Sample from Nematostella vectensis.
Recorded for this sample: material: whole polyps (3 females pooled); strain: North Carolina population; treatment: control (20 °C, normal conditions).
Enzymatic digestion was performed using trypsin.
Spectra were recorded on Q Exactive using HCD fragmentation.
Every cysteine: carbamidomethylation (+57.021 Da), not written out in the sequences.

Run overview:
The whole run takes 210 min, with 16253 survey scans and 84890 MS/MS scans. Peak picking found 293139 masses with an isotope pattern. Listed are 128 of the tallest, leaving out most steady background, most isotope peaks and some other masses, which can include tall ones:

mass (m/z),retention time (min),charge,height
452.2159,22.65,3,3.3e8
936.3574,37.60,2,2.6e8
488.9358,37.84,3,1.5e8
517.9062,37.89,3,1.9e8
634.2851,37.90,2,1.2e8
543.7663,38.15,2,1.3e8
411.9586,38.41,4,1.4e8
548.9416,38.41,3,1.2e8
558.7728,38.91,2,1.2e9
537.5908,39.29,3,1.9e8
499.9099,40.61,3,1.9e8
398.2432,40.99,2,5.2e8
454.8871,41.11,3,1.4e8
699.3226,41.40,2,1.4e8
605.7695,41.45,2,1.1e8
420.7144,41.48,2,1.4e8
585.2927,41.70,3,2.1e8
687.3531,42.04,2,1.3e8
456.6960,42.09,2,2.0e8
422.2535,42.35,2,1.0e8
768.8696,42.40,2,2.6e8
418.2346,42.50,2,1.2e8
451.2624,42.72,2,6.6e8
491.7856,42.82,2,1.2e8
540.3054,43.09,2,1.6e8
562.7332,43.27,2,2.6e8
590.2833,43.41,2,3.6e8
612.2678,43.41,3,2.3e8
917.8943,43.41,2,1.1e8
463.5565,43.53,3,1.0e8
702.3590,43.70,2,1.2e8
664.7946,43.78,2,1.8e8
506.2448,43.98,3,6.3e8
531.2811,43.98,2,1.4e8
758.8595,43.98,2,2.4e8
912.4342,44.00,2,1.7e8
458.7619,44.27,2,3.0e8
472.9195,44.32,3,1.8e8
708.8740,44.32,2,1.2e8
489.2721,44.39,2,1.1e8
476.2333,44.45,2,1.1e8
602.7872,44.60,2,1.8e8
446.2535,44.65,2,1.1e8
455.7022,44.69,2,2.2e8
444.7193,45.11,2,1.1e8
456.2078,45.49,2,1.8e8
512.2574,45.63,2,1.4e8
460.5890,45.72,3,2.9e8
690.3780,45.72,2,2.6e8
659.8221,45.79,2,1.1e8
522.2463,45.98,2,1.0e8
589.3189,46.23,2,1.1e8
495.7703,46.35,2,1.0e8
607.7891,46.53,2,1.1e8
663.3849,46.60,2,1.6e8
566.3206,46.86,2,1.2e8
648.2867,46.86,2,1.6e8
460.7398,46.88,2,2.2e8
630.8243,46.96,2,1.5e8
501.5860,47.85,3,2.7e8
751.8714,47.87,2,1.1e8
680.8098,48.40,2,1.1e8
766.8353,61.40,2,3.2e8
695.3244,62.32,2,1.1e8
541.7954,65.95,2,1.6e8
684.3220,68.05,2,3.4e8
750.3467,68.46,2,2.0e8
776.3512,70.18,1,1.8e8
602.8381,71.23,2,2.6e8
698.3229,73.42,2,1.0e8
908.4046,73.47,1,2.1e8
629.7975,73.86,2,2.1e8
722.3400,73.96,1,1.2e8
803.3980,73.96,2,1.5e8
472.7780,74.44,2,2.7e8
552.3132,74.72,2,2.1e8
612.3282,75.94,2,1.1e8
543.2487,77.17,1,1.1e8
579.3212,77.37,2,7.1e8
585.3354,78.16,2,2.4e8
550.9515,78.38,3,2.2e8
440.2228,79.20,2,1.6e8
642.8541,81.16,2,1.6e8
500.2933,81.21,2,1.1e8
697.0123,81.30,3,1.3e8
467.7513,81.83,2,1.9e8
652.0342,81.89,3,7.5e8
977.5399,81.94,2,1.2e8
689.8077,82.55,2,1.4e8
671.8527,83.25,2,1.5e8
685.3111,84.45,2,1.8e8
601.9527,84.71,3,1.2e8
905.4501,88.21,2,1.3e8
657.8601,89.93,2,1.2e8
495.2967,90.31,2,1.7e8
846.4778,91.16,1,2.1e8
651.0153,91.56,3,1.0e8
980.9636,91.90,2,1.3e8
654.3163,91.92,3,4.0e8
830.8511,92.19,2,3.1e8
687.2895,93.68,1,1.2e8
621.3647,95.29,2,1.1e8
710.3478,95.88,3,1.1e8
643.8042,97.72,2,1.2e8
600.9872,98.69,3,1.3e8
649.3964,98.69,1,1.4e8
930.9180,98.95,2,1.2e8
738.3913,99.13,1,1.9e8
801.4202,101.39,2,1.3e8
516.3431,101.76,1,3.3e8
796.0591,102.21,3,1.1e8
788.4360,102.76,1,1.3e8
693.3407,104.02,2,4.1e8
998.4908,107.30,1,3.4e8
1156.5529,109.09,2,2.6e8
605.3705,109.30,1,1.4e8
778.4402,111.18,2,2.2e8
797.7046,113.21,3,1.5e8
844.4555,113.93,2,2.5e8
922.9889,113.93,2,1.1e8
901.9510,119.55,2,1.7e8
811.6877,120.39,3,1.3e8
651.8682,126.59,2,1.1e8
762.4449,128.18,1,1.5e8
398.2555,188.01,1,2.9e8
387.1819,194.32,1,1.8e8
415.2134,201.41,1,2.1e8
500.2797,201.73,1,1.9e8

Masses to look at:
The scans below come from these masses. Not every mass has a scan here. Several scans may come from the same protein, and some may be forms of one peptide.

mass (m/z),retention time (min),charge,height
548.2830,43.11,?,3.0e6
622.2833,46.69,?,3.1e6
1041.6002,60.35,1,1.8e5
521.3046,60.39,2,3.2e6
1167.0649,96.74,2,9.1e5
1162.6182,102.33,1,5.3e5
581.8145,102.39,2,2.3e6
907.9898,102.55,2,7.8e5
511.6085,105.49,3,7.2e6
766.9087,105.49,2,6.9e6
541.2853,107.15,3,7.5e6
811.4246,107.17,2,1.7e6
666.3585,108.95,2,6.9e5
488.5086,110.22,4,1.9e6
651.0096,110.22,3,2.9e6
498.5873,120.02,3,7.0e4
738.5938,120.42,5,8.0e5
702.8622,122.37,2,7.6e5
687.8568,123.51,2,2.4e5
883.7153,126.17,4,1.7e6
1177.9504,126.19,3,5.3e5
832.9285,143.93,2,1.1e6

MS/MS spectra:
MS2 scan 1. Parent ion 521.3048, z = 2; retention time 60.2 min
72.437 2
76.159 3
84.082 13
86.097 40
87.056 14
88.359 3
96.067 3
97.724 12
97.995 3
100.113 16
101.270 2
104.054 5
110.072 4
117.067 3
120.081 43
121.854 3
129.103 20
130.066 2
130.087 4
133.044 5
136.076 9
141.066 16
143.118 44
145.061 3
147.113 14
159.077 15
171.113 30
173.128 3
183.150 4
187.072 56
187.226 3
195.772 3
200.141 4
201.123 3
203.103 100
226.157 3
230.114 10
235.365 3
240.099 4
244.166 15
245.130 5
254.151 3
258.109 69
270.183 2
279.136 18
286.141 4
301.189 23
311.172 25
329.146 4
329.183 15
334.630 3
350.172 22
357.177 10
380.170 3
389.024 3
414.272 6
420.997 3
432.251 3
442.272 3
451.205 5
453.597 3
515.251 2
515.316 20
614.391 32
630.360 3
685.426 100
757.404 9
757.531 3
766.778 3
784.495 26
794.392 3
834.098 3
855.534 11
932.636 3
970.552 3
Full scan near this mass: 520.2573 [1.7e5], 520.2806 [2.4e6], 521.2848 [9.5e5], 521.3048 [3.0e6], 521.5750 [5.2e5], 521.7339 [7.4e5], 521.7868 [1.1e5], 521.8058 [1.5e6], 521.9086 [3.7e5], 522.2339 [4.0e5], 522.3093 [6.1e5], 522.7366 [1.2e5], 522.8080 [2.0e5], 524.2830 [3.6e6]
Peaks accounted for:
147.113: y1
244.166: y2
301.189: y3
414.272: y4
515.316: y5
614.391: y6
685.426: y7
784.495: y8
855.534: y9
970.552: y10
187.072: b2
258.109: b3
357.177: b4
129.103: y1-H2O
130.087: y1-NH3
226.157: y2-H2O
240.099: b3-H2O
159.077: a2
230.114: a3
329.183: a4
143.118: internal AV-CO
171.113: internal AV
173.128: internal VT-CO
201.123: internal VT
270.183: internal VAV
286.141: internal DAV
84.082: imm K-NH3
86.097: imm L/I
ID: ADAVAVTLGPK - secure, 99%
From: Heat shock protein 60 (NEMVEDRAFT_v1g178049, A7RHS7)

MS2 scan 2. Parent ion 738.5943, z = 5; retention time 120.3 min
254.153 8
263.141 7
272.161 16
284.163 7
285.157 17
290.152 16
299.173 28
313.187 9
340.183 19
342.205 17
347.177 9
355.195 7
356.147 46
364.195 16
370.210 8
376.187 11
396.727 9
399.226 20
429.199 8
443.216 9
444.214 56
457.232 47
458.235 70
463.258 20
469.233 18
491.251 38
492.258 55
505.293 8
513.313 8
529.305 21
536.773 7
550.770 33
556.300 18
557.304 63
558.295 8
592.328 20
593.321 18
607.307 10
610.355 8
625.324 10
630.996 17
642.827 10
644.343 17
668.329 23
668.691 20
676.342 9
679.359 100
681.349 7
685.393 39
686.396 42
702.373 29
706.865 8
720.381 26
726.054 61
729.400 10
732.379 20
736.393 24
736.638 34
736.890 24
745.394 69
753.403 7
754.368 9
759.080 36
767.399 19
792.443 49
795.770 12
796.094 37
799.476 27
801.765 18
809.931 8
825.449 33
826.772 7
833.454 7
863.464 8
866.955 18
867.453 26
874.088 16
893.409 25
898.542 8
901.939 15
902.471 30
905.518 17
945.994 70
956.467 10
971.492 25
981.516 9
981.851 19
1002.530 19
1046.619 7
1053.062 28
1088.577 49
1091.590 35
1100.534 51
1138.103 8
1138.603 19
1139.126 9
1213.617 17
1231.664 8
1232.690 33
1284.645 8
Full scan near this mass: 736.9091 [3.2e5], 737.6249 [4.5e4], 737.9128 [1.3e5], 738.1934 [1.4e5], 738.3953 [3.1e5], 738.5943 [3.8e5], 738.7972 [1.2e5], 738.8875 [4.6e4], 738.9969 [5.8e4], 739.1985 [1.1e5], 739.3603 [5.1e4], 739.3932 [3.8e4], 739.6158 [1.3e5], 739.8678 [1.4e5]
Peaks accounted for:
505.293: y4
592.328: y5
679.359: y6
340.183: y6^2
792.443: y7
396.727: y7^2
905.518: y8
1091.590: y10
809.931: y15^2
866.955: y16^2
902.471: y17^2
945.994: y18^2
630.996: y18^3
1002.530: y19^2
668.691: y19^3
1053.062: y20^2
702.373: y20^3
1088.577: y21^2
726.054: y21^3
1138.103: y22^2
759.080: y22^3
801.765: y23^3
825.449: y24^3
981.516: y28^3
347.177: b3
644.343: b6
745.394: b7
971.492: b9
1100.534: b10
550.770: b10^2
1213.617: b11
607.307: b11^2
1284.645: b12
642.827: b12^2
706.865: b13^2
263.141: b5-H2O^2
364.195: b7-H2O^2
254.153: internal VAT-H2O
272.161: internal VAT
285.157: internal NIG
299.173: internal AQV
313.187: internal SKP
356.147: internal PEE
370.210: internal AQVA
399.226: internal PVTT
429.199: internal TTPE
443.216: internal EEIA
469.233: internal PEEI
625.324: internal PVTTPE
668.329: internal PEEIAQ
867.453: y16^2 iso1
981.851: y28^3 iso1
1138.603: y22^2 iso1
ID: MSKPVTTPEEIAQVATISANGDKNIGELISSAMKR at M+2 - secure, 98%
From: Heat shock protein 60 (NEMVEDRAFT_v1g178049, A7RHS7)

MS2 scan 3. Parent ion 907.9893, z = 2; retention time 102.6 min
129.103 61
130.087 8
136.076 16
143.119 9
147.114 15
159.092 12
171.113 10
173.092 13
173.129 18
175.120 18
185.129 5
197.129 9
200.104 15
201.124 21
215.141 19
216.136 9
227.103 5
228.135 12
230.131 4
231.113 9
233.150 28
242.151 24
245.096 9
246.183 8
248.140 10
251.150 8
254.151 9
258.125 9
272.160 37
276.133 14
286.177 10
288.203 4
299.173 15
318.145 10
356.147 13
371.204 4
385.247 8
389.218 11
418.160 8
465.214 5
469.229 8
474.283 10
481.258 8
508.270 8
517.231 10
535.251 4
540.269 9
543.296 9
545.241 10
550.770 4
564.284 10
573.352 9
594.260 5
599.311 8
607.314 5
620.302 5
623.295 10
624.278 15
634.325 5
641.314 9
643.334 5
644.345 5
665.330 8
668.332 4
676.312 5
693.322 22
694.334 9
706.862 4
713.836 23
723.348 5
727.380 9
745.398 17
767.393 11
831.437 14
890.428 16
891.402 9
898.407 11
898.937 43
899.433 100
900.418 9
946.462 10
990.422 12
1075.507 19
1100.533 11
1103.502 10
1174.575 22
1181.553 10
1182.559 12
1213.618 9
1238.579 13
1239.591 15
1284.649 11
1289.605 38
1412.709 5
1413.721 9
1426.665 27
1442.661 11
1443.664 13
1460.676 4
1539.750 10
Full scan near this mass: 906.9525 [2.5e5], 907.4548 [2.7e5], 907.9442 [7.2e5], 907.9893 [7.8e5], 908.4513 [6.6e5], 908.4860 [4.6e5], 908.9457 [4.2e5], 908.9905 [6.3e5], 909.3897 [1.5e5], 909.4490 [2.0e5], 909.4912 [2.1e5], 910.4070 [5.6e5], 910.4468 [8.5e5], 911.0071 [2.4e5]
Peaks accounted for:
233.150: y2
543.296: b5
644.345: b6
745.398: b7
1100.533: b10
550.770: b10^2
1213.618: b11
607.314: b11^2
1284.649: b12
1412.709: b13
706.862: b13^2
215.141: y2-H2O
286.177: y3-H2O
385.247: y4-H2O
727.380: b7-H2O
634.325: b12-NH3^2
ID: MSKPVTTPEEIAQVATI - probable, 90%
From: Heat shock protein 60 (NEMVEDRAFT_v1g178049, A7RHS7)

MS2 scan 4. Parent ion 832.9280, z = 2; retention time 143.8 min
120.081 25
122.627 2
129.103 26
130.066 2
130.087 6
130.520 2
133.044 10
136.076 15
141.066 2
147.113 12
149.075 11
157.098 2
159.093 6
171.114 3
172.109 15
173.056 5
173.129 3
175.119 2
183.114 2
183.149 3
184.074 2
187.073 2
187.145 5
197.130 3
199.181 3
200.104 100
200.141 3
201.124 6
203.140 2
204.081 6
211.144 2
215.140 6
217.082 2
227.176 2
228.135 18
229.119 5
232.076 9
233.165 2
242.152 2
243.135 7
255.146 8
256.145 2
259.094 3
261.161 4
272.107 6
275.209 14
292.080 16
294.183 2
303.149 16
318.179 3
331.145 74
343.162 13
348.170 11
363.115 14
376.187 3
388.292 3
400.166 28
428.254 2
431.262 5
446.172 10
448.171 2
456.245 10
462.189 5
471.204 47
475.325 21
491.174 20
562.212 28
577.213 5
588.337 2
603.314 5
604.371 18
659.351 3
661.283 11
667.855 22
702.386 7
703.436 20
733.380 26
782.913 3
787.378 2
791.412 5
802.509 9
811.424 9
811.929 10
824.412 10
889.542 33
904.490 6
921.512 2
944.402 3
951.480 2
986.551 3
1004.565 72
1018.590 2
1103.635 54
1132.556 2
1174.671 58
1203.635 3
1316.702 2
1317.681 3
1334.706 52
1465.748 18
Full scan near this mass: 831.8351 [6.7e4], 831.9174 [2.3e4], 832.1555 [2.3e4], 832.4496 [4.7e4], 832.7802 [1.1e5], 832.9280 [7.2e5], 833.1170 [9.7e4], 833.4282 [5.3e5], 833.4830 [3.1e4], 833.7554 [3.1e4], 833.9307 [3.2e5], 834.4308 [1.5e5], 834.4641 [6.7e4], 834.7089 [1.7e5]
Peaks accounted for:
147.113: y1
275.209: y2
388.292: y3
475.325: y4
604.371: y5
703.436: y6
802.509: y7
889.542: y8
1004.565: y9
1103.635: y10
1174.671: y11
1334.706: y12
667.855: y12^2
1465.748: y13
733.380: y13^2
782.913: y14^2
200.104: b2
331.145: b3
491.174: b4
562.212: b5
661.283: b6
129.103: y1-H2O
130.087: y1-NH3
986.551: y9-H2O
1316.702: y12-H2O
1317.681: y12-NH3
944.402: b9-H2O
172.109: a2
303.149: a3
824.412: precursor-NH3^2
171.114: internal AV
173.129: internal SL-CO
183.114: internal SL-H2O
201.124: internal SL
204.081: internal CA-CO
217.082: internal ES
229.119: internal VE
232.076: internal CA
292.080: internal MC
363.115: internal MCA
446.172: internal CAVD
462.189: internal VMCA
133.044: imm C(cam)
ID: (+43.01)-GVMCAVDSVVESLKK - probable, 90%
From: Heat shock protein 60 (NEMVEDRAFT_v1g178049, A7RHS7)

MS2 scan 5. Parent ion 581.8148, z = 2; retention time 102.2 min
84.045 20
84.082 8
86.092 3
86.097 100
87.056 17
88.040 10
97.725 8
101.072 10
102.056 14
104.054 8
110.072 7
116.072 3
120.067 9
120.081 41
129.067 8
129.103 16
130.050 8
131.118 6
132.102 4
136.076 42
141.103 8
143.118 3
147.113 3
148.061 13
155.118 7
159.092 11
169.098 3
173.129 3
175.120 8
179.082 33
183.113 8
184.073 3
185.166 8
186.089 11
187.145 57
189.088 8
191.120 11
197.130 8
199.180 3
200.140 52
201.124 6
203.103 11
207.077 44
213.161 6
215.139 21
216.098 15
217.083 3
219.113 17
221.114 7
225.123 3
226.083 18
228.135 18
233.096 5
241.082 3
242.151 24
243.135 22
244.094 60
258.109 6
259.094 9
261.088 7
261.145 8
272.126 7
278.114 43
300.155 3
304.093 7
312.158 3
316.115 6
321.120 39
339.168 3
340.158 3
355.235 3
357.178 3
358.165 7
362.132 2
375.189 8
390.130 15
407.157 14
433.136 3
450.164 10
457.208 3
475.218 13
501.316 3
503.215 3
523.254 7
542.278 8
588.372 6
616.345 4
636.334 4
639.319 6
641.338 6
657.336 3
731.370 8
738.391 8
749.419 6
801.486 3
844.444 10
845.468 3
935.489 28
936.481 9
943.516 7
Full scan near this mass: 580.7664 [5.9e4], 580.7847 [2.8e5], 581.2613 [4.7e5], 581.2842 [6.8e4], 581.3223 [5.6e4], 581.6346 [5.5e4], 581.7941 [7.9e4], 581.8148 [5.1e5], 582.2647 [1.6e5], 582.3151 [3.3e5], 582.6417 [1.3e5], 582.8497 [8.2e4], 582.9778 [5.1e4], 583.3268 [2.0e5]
Peaks accounted for:
147.113: y1
523.254: y5
636.334: y6
749.419: y7
935.489: y9
228.135: b2
129.103: y1-H2O
87.056: a1
200.140: a2
84.045: imm E-H2O
84.082: imm K-NH3
86.097: imm L/I
102.056: imm E
104.054: imm M
ID: NIGELISSAMK - probable, 95%
From: Heat shock protein 60 (NEMVEDRAFT_v1g178049, A7RHS7)

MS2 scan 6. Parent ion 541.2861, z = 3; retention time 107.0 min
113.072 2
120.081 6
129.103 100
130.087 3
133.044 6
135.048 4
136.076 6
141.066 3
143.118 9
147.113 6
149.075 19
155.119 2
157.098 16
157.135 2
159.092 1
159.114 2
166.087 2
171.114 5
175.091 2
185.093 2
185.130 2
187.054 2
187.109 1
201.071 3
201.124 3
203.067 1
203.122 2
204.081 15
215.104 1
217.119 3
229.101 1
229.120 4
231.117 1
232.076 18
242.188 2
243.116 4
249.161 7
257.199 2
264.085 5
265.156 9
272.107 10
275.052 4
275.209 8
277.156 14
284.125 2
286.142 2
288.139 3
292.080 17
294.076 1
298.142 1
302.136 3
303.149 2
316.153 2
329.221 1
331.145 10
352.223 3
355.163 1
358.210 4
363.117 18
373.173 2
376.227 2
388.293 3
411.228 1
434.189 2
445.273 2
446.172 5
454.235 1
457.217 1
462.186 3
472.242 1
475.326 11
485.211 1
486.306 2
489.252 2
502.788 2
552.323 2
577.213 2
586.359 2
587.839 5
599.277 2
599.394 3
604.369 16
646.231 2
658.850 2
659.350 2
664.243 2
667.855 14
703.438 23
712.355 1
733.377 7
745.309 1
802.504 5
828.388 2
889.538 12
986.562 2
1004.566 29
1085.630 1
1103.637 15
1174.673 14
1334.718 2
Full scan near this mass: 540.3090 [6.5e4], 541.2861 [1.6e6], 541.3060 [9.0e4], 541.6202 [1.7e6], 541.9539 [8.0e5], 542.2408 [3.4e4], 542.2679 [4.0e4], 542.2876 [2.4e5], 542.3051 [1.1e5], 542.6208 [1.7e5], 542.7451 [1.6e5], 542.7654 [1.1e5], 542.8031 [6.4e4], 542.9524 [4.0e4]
Relative to scan 4, this peptide measures about 43.00 Da lighter. The peaks in common include that scan's y6, y7, y8, y9, y10, y11, y12^2 and y13^2. Shifted by that mass: scan 4's b2 to 157.098, b3 to 288.139.
Peaks accounted for:
147.113: y1
275.209: y2
388.293: y3
475.326: y4
604.369: y5
703.438: y6
352.223: y6^2
802.504: y7
889.538: y8
445.273: y8^2
1004.566: y9
502.788: y9^2
1103.637: y10
552.323: y10^2
1174.673: y11
587.839: y11^2
667.855: y12^2
733.377: y13^2
489.252: y13^3
157.098: b2
288.139: b3
130.087: y1-NH3
257.199: y2-H2O
586.359: y5-H2O
986.562: y9-H2O
1085.630: y10-H2O
658.850: y12-H2O^2
129.103: a2
143.118: internal AV-CO
159.114: internal SV-CO
171.114: internal AV
187.109: internal SV
201.124: internal SL
203.067: internal DS
203.122: internal VM-CO
204.081: internal CA-CO
215.104: internal VD
229.120: internal VE
231.117: internal VM
232.076: internal CA
242.188: internal LK
264.085: internal MC-CO
284.125: internal VDS-H2O
286.142: internal AVD
292.080: internal MC
298.142: internal VES-H2O
302.136: internal VDS
316.153: internal VES
329.221: internal SLK
331.145: internal CAV
363.117: internal MCA
373.173: internal AVDS
446.172: internal CAVD
462.186: internal VMCA
133.044: imm C(cam)
659.350: y12-H2O^2 iso1
ID: GVMCAVDSVVESLKK - secure, 99%
From: Heat shock protein 60 (NEMVEDRAFT_v1g178049, A7RHS7)

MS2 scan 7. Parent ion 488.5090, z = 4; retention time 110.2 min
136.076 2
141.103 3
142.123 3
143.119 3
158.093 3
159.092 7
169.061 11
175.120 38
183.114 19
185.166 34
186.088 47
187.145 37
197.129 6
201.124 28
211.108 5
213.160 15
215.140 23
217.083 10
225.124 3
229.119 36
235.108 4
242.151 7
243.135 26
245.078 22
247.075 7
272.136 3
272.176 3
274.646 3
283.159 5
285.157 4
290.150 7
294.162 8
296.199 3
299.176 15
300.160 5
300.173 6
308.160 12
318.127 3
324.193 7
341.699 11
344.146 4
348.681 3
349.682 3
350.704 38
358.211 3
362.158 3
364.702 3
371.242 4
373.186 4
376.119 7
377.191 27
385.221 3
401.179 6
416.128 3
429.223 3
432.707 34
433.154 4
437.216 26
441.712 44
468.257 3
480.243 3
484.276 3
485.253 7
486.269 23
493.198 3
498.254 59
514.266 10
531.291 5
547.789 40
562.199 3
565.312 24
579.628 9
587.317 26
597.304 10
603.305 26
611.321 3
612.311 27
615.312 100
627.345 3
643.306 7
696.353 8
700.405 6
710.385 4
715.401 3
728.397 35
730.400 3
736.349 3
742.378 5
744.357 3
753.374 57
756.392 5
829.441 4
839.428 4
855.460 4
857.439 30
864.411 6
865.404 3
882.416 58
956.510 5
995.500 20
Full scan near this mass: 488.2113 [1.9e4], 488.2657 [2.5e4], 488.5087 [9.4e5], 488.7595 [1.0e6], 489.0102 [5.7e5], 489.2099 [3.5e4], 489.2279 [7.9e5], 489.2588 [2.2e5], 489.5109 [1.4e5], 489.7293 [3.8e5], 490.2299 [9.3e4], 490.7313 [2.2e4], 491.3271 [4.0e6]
Peaks accounted for:
175.120: y1
290.150: y2
437.216: y3
565.312: y4
283.159: y4^2
696.353: y5
348.681: y5^2
753.374: y6
377.191: y6^2
882.416: y7
441.712: y7^2
995.500: y8
498.254: y8^2
547.789: y9^2
612.311: y10^2
579.628: y14^3
215.140: b2
371.242: b3
486.269: b4
615.312: b5
308.160: b5^2
728.397: b6
364.702: b6^2
857.439: b7
429.223: b7^2
956.510: b8
158.093: y1-NH3
272.136: y2-H2O
274.646: y4-NH3^2
736.349: y6-NH3
864.411: y7-H2O
432.707: y7-H2O^2
603.305: y10-H2O^2
197.129: b2-H2O
468.257: b4-H2O
597.304: b5-H2O
710.385: b6-H2O
839.428: b7-H2O
187.145: a2
587.317: a5
700.405: a6
829.441: a7
185.166: internal VI-CO
201.124: internal EV-CO
211.108: internal EV-H2O
213.160: internal VI
217.083: internal DE-CO
225.124: internal EL-H2O
229.119: internal EV
243.135: internal EL
245.078: internal DE
385.221: internal LRD
401.179: internal RDE
514.266: internal LRDE
ID: TLRDELEVIEGMKFDR - secure, 99%
From: Heat shock protein 60 (NEMVEDRAFT_v1g178049, A7RHS7)

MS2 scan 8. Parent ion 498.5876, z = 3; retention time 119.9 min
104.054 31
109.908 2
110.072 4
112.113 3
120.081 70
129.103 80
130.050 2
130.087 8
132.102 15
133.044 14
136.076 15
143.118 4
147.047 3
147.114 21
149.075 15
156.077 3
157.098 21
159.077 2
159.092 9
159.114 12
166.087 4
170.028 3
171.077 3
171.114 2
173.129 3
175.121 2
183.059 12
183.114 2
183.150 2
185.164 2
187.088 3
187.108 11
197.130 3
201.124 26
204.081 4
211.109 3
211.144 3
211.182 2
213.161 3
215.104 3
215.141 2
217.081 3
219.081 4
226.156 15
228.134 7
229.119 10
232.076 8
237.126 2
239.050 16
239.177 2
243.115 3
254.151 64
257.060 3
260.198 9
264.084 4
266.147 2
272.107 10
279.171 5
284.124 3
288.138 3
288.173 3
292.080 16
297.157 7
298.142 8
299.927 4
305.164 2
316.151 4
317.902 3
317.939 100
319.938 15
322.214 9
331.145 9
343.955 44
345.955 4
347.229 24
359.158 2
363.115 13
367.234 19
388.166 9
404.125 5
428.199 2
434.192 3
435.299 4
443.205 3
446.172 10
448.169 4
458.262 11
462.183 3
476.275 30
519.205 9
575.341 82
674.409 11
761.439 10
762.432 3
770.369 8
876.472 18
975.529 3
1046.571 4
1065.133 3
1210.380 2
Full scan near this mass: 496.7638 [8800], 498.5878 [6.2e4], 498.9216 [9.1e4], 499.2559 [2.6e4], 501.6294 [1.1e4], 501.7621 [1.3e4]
Compared with scan 6, this peptide measures about 128.10 Da lighter. Shared peaks include scan 6's b2, b3 and y1. Moved by the same mass, divided by the ion's charge: scan 6's y3 to 260.198 (y2 here), y4 to 347.229 (y3 here), y5 to 476.275 (y4 here), y6 to 575.341 (y5 here), y6^2 to 288.173 (y5^2 here).
Peaks accounted for:
147.114: y1
260.198: y2
347.229: y3
476.275: y4
575.341: y5
288.173: y5^2
674.409: y6
761.439: y7
876.472: y8
975.529: y9
1046.571: y10
157.098: b2
288.138: b3
448.169: b4
519.205: b5
130.087: y1-NH3
458.262: y4-H2O
279.171: y5-H2O^2
129.103: a2
298.142: internal VES-H2O
316.151: internal VES
331.145: internal CAV
363.115: internal MCA
446.172: internal CAVD
462.183: internal VMCA
104.054: imm M
133.044: imm C(cam)
ID: GVMCAVDSVVESLK - secure, 99%
From: Heat shock protein 60 (NEMVEDRAFT_v1g178049, A7RHS7)

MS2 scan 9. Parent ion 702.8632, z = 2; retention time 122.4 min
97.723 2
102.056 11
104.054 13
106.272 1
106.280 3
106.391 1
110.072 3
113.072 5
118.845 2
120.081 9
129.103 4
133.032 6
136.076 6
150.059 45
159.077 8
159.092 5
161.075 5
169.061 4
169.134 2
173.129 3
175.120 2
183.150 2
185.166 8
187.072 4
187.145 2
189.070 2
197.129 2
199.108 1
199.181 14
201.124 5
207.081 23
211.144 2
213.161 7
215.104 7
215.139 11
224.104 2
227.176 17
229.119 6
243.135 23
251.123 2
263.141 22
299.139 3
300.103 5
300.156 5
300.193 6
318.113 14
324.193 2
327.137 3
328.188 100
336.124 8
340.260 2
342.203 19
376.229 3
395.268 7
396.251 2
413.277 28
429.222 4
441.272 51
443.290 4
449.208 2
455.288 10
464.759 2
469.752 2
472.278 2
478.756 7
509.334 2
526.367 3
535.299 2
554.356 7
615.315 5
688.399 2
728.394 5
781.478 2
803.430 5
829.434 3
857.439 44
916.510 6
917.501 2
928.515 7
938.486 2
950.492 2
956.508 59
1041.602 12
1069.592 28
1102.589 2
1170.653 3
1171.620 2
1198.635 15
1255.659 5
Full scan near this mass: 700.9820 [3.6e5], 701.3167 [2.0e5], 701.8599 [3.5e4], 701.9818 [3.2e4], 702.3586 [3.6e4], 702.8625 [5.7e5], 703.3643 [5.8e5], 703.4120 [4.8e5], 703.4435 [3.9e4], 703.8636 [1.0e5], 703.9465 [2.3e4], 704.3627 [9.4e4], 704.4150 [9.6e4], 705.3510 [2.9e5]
Compared with scan 7, the neutral mass is about 546.30 Da lighter. Shared peaks include scan 7's b2, b5, b6, b7, b7^2 and b8. Moved by the same mass: scan 7's y5 to 150.059 (y1 here), y6 to 207.081 (y2 here), y7 to 336.124 (y3 here), y8 to 449.208 (y4 here).
Peaks accounted for:
150.059: y1
207.081: y2
336.124: y3
449.208: y4
215.139: b2
615.315: b5
728.394: b6
857.439: b7
429.222: b7^2
956.508: b8
478.756: b8^2
1069.592: b9
535.299: b9^2
1198.635: b10
1255.659: b11
189.070: y2-H2O
318.113: y3-H2O
197.129: b2-H2O
469.752: b8-H2O^2
187.145: a2
928.515: a8
1041.602: a9
300.156: internal IEG
324.193: internal LEV-H2O
342.203: internal LEV
455.288: internal LEVI
102.056: imm E
104.054: imm M
ID: TLRDELEVIEGM - secure, 99%
From: Heat shock protein 60 (NEMVEDRAFT_v1g178049, A7RHS7)

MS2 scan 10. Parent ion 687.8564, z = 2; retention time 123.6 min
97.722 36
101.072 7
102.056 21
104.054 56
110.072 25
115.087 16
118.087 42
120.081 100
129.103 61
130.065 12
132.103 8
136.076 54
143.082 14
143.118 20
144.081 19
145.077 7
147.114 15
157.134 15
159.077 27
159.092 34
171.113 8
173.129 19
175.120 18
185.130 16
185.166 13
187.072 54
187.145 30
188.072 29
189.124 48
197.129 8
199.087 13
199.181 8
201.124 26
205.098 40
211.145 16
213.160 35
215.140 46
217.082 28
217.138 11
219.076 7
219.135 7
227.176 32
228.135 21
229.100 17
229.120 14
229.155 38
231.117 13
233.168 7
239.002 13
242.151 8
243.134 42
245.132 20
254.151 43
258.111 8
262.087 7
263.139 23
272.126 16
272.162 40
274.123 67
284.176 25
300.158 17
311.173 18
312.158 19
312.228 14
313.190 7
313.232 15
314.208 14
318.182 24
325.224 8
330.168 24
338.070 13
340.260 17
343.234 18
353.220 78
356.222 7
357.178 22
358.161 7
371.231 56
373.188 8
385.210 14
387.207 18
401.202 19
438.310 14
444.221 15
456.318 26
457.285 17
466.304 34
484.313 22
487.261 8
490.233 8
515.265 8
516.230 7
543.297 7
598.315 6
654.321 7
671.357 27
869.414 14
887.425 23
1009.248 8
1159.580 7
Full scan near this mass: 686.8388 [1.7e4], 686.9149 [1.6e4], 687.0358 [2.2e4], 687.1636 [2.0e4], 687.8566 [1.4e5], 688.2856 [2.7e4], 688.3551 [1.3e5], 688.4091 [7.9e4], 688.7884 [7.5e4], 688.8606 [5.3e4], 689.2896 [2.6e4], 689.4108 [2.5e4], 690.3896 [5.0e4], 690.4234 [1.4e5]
Peaks accounted for:
118.087: y1
189.124: y2
143.082: b2
274.123: b3
387.207: b4
515.265: b5
671.357: b7
887.425: b9
171.113: y2-H2O
357.178: y4-H2O
869.414: b9-H2O
115.087: a2
101.072: imm Q
104.054: imm M
ID: AAMLQGVDTLADAV - secure, 99%
From: Heat shock protein 60 (NEMVEDRAFT_v1g178049, A7RHS7)

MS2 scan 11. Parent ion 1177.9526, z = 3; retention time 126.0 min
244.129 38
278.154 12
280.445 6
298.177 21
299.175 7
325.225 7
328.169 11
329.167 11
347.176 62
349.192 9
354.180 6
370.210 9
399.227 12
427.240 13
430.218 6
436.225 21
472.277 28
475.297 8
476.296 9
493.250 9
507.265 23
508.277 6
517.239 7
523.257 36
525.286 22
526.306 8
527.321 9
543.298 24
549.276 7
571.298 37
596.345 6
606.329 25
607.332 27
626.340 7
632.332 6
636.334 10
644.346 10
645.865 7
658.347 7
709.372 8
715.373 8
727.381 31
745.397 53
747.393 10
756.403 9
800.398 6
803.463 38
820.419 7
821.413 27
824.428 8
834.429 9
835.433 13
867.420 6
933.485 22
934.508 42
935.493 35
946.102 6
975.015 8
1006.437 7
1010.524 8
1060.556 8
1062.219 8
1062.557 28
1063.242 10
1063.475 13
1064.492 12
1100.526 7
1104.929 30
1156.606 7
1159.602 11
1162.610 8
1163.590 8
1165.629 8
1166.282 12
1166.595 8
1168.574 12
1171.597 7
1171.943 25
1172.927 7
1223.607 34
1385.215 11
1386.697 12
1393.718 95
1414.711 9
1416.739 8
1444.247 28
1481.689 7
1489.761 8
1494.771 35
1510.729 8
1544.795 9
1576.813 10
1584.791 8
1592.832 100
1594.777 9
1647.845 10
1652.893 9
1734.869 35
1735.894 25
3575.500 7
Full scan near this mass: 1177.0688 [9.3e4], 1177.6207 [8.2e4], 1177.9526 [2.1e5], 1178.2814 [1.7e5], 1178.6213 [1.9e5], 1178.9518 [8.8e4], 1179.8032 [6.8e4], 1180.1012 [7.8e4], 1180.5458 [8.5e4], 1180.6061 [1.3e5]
Peaks accounted for:
278.154: y2
349.192: y3
436.225: y4
523.257: y5
636.334: y6
935.493: y9
1162.610: y11
645.865: y12^2
1576.813: y15
1647.845: y16
824.428: y16^2
1734.869: y17
975.015: y19^2
1010.524: y20^2
1159.602: y23^2
1393.718: y27^2
1444.247: y28^2
1494.771: y29^2
1592.832: y31^2
1062.219: y31^3
1104.929: y32^3
347.176: b3
543.298: b5
644.346: b6
745.397: b7
1100.526: b10
756.403: b14^2
1385.215: y27-NH3^2
329.167: b3-H2O
525.286: b5-H2O
626.340: b6-H2O
727.381: b7-H2O
747.393: b14-H2O^2
933.485: b18-H2O^2
1171.597: precursor-H2O^3
1171.943: precursor-NH3^3
244.129: internal DK
298.177: internal PVT
299.175: internal AQV
325.225: internal KPV
370.210: internal AQVA
399.227: internal PVTT
1062.557: y31^3 iso1
ID: MSKPVTTPEEIAQVATISANGDKNIGELISSAMK at M+1 - secure, 99%
From: Heat shock protein 60 (NEMVEDRAFT_v1g178049, A7RHS7)

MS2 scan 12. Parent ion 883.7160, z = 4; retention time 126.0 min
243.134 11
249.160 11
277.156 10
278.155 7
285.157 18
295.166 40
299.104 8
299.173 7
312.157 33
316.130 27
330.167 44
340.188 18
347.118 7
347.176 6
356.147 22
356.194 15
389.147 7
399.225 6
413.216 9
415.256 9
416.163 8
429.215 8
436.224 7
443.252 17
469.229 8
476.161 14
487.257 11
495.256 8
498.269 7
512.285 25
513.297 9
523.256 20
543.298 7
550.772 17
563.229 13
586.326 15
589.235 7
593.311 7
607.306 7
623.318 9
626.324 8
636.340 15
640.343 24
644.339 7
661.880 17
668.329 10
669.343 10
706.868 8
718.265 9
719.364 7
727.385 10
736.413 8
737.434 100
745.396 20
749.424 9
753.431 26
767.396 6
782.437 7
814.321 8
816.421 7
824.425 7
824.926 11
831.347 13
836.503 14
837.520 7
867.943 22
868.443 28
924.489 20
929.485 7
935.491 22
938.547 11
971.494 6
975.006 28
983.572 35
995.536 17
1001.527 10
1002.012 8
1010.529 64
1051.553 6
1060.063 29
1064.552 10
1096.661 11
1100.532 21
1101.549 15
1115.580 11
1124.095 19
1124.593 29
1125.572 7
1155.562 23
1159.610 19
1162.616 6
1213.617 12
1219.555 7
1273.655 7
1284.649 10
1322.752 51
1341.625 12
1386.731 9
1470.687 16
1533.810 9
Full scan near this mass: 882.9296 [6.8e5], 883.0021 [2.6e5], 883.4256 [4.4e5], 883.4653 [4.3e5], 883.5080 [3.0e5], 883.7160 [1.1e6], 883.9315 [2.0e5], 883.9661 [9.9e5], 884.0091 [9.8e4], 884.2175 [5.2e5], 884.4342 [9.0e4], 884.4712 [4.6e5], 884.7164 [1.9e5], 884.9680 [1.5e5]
Peaks accounted for:
278.155: y2
436.224: y4
523.256: y5
636.340: y6
749.424: y7
935.491: y9
1162.616: y11
824.425: y16^2
867.943: y17^2
924.489: y18^2
975.006: y19^2
1010.529: y20^2
1060.063: y21^2
1124.095: y22^2
1159.610: y23^2
929.485: y27^3
347.176: b3
543.298: b5
644.339: b6
745.396: b7
971.494: b9
1100.532: b10
550.772: b10^2
1213.617: b11
607.306: b11^2
1284.649: b12
706.868: b13^2
1001.527: y20-H2O^2
1002.012: y20-NH3^2
1051.553: y21-NH3^2
1115.580: y22-NH3^2
727.385: b7-H2O
413.216: b8-NH3^2
285.157: internal NIG
299.173: internal AQV
356.147: internal PEE
399.225: internal PVTT
443.252: internal ELIS
469.229: internal PEEI
668.329: internal PEEIAQ
824.926: y16^2 iso1
868.443: y17^2 iso1
1124.593: y22^2 iso1
ID: MSKPVTTPEEIAQVATISANGDKNIGELISSAMK at M+1 - secure, 99%
From: Heat shock protein 60 (NEMVEDRAFT_v1g178049, A7RHS7)

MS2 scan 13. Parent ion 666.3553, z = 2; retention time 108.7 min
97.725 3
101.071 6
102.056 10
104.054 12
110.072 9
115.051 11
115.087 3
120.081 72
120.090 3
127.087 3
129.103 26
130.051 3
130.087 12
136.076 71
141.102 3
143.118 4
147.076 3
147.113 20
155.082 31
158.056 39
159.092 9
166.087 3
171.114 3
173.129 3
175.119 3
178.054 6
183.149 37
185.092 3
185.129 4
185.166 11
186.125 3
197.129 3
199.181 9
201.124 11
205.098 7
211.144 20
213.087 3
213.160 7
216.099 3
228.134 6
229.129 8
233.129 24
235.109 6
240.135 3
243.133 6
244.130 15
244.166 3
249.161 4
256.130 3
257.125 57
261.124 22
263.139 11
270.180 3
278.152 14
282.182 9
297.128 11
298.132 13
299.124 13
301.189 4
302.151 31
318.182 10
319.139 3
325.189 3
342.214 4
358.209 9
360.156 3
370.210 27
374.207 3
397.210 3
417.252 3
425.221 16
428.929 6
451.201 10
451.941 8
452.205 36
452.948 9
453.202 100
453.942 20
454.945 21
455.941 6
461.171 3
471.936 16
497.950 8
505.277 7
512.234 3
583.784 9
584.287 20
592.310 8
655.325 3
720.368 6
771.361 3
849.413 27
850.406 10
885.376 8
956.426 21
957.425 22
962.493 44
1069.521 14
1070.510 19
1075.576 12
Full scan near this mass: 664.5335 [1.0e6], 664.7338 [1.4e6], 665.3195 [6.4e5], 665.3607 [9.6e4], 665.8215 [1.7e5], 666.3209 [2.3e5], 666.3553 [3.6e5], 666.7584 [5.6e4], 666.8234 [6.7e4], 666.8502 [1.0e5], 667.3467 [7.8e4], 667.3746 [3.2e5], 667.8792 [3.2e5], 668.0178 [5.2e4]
Peaks accounted for:
147.113: y1
244.166: y2
301.189: y3
358.209: y4
505.277: y5
592.310: y6
720.368: y7
849.413: y8
962.493: y9
1075.576: y10
158.056: b1
257.125: b2
370.210: b3
129.103: y1-H2O
130.087: y1-NH3
229.129: a2
342.214: a3
101.071: imm Q
102.056: imm E
120.081: imm F
ID: (+43.01)-NVIIEQSFGGPK - probable, 90%
From: Heat shock protein 60 (NEMVEDRAFT_v1g178049, A7RHS7)

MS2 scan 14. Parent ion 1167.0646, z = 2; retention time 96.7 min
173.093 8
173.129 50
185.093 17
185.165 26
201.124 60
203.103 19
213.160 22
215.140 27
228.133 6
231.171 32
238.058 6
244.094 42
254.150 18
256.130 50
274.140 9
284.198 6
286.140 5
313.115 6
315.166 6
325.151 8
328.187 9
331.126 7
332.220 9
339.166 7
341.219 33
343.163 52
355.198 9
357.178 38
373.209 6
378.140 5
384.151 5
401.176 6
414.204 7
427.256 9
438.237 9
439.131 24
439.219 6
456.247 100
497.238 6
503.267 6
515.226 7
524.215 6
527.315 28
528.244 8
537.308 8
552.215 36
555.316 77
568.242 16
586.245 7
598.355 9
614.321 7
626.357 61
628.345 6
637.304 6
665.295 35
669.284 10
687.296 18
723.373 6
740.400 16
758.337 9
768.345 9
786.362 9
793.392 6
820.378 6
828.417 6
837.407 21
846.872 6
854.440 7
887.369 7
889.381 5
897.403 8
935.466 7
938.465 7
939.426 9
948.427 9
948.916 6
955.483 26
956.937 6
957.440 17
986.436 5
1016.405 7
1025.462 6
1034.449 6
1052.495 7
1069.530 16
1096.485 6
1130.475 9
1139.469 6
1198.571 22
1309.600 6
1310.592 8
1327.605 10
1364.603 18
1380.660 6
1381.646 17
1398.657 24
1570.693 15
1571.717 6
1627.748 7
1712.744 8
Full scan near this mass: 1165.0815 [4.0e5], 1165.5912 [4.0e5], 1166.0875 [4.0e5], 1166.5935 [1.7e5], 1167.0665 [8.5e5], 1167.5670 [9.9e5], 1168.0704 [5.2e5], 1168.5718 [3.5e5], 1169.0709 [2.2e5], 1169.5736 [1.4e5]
Peaks accounted for:
231.171: y2
332.220: y3
935.466: y10
213.160: b2
341.219: b3
456.247: b4
555.316: b5
626.357: b6
740.400: b7
854.440: b8
955.483: b9
1069.530: b10
1198.571: b11
1327.605: b12
1398.657: b13
1570.693: b15
438.237: b4-H2O
439.219: b4-NH3
537.308: b5-H2O
723.373: b7-NH3
837.407: b8-NH3
938.465: b9-NH3
1052.495: b10-NH3
1309.600: b12-H2O
1310.592: b12-NH3
1380.660: b13-H2O
1381.646: b13-NH3
185.165: a2
598.355: a6
244.094: internal AGD
256.130: internal TTA-H2O
274.140: internal TTA
286.140: internal DVA
331.126: internal GDGT
343.163: internal VQD
373.209: internal TATV
401.176: internal ANNT
ID: LVQDVANNTNEEAGDGTTTATVL - secure, 99%
From: Heat shock protein 60 (NEMVEDRAFT_v1g178049, A7RHS7)

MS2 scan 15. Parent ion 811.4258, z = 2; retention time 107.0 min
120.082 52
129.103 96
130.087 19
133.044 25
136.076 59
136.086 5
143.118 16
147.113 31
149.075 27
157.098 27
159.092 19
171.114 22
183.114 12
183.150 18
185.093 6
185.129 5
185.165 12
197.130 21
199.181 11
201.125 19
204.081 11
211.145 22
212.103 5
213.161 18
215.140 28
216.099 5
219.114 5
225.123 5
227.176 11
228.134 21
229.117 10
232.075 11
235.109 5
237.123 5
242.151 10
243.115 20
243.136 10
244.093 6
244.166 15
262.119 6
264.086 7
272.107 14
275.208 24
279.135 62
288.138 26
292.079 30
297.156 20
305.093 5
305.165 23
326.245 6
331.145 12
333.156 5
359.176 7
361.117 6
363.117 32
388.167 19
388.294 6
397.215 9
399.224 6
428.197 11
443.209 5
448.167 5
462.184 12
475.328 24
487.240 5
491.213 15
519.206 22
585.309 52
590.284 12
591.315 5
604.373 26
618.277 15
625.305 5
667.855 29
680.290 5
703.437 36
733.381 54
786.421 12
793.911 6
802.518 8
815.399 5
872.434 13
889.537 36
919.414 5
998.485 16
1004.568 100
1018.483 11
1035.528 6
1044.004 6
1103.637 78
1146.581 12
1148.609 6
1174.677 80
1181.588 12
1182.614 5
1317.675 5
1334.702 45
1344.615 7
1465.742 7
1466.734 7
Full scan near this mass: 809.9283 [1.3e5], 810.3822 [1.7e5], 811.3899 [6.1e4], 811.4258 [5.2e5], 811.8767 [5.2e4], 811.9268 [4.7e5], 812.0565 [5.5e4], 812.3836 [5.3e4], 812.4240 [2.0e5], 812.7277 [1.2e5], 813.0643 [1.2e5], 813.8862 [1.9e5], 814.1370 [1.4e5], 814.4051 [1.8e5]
The same neutral mass as scan 6, at another charge and at about the same time. Shared peaks include that scan's y6, y7, y8, y9, y10, y11, y12^2 and y13^2.
Peaks accounted for:
147.113: y1
275.208: y2
388.294: y3
475.328: y4
604.373: y5
703.437: y6
802.518: y7
889.537: y8
1004.568: y9
1103.637: y10
1174.677: y11
1334.702: y12
667.855: y12^2
1465.742: y13
733.381: y13^2
157.098: b2
288.138: b3
448.167: b4
519.206: b5
618.277: b6
919.414: b9
1018.483: b10
130.087: y1-NH3
1317.675: y12-NH3
129.103: a2
491.213: a5
590.284: a6
143.118: internal AV-CO
171.114: internal AV
183.114: internal SL-H2O
201.125: internal SL
204.081: internal CA-CO
229.117: internal VE
232.075: internal CA
264.086: internal MC-CO
292.079: internal MC
331.145: internal CAV
363.117: internal MCA
462.184: internal VMCA
133.044: imm C(cam)
1466.734: y13 iso1
ID: GVMCAVDSVVESLKK - secure, 99%
From: Heat shock protein 60 (NEMVEDRAFT_v1g178049, A7RHS7)

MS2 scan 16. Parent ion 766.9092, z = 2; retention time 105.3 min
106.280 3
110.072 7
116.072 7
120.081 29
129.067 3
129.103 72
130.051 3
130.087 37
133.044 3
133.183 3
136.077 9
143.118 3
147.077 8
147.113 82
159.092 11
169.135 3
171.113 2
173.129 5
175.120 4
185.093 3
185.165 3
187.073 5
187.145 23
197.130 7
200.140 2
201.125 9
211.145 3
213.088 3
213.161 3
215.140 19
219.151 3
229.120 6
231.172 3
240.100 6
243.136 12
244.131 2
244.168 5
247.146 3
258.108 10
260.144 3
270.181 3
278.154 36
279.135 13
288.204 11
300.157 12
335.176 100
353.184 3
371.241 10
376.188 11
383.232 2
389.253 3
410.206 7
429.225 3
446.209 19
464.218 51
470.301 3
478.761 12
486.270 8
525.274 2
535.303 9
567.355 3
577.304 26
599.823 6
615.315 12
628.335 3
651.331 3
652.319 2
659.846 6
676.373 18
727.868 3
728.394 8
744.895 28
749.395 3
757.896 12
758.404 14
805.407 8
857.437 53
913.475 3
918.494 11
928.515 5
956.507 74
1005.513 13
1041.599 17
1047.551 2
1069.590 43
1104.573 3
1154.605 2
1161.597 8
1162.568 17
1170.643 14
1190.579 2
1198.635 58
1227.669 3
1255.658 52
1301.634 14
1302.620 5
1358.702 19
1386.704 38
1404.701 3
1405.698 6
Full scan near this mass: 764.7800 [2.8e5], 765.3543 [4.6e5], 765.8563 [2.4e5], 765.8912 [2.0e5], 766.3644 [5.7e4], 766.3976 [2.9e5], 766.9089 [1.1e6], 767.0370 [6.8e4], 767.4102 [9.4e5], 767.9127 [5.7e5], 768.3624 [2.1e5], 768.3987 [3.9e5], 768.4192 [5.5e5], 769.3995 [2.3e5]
Compared with scan 9, this peptide measures about 128.09 Da heavier. Recurring here: that scan's b7, b7^2, b8, b8^2, b9, b9^2, b10 and b11. Shifted by that mass: scan 9's y1 to 278.154 (y2 here), y2 to 335.176 (y3 here), y3 to 464.218 (y4 here), y4 to 577.304 (y5 here).
Peaks accounted for:
147.113: y1
278.154: y2
335.176: y3
464.218: y4
577.304: y5
676.373: y6
805.407: y7
918.494: y8
1047.551: y9
1162.568: y10
659.846: y11^2
215.140: b2
371.241: b3
486.270: b4
615.315: b5
728.394: b6
857.437: b7
429.225: b7^2
956.507: b8
478.761: b8^2
1069.590: b9
535.303: b9^2
1198.635: b10
599.823: b10^2
1255.658: b11
628.335: b11^2
1386.704: b12
129.103: y1-H2O
130.087: y1-NH3
260.144: y2-H2O
446.209: y4-H2O
1301.634: y11-NH3
651.331: y11-NH3^2
197.130: b2-H2O
187.145: a2
928.515: a8
1041.599: a9
1170.643: a10
1227.669: a11
1358.702: a12
757.896: precursor-H2O^2
758.404: precursor-NH3^2
185.165: internal VI-CO
187.073: internal EG
201.125: internal EV-CO
213.161: internal VI
229.120: internal EV
243.136: internal EL
300.157: internal IEG
ID: TLRDELEVIEGMK - secure, 99%
From: Heat shock protein 60 (NEMVEDRAFT_v1g178049, A7RHS7)

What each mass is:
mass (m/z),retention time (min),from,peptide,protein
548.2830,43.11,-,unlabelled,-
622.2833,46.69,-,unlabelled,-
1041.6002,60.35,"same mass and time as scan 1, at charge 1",ADAVAVTLGPK,Heat shock protein 60 (A7RHS7)
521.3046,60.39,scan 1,ADAVAVTLGPK,Heat shock protein 60 (A7RHS7)
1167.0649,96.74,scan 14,LVQDVANNTNEEAGDGTTTATVL,Heat shock protein 60 (A7RHS7)
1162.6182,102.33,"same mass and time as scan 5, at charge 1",NIGELISSAMK,Heat shock protein 60 (A7RHS7)
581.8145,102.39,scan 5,NIGELISSAMK,Heat shock protein 60 (A7RHS7)
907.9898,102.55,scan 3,MSKPVTTPEEIAQVATI,Heat shock protein 60 (A7RHS7)
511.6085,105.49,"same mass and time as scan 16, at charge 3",TLRDELEVIEGMK,Heat shock protein 60 (A7RHS7)
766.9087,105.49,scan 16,TLRDELEVIEGMK,Heat shock protein 60 (A7RHS7)
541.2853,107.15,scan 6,GVMCAVDSVVESLKK,Heat shock protein 60 (A7RHS7)
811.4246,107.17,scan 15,GVMCAVDSVVESLKK,Heat shock protein 60 (A7RHS7)
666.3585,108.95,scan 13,(+43.01)-NVIIEQSFGGPK,Heat shock protein 60 (A7RHS7)
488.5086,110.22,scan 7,TLRDELEVIEGMKFDR,Heat shock protein 60 (A7RHS7)
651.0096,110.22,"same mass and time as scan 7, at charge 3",TLRDELEVIEGMKFDR,Heat shock protein 60 (A7RHS7)
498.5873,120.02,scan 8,GVMCAVDSVVESLK,Heat shock protein 60 (A7RHS7)
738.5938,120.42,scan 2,MSKPVTTPEEIAQVATISANGDKNIGELISSAMKR at M+2,Heat shock protein 60 (A7RHS7)
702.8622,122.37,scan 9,TLRDELEVIEGM,Heat shock protein 60 (A7RHS7)
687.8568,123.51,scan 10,AAMLQGVDTLADAV,Heat shock protein 60 (A7RHS7)
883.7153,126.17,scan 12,MSKPVTTPEEIAQVATISANGDKNIGELISSAMK at M+1,Heat shock protein 60 (A7RHS7)
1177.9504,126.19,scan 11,MSKPVTTPEEIAQVATISANGDKNIGELISSAMK at M+1,Heat shock protein 60 (A7RHS7)
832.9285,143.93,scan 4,(+43.01)-GVMCAVDSVVESLKK,Heat shock protein 60 (A7RHS7)

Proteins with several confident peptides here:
- Scans 1, 2, 3, 4, 5, 6, 7, 8, 9, 10, 11, 12, 13, 14, 15 and 16: 13 peptides of Heat shock protein 60 (NEMVEDRAFT_v1g178049, A7RHS7). These scans cover residues 48-68, 71-82, 107-129, 153-202 and 216-231 of its 587 residues.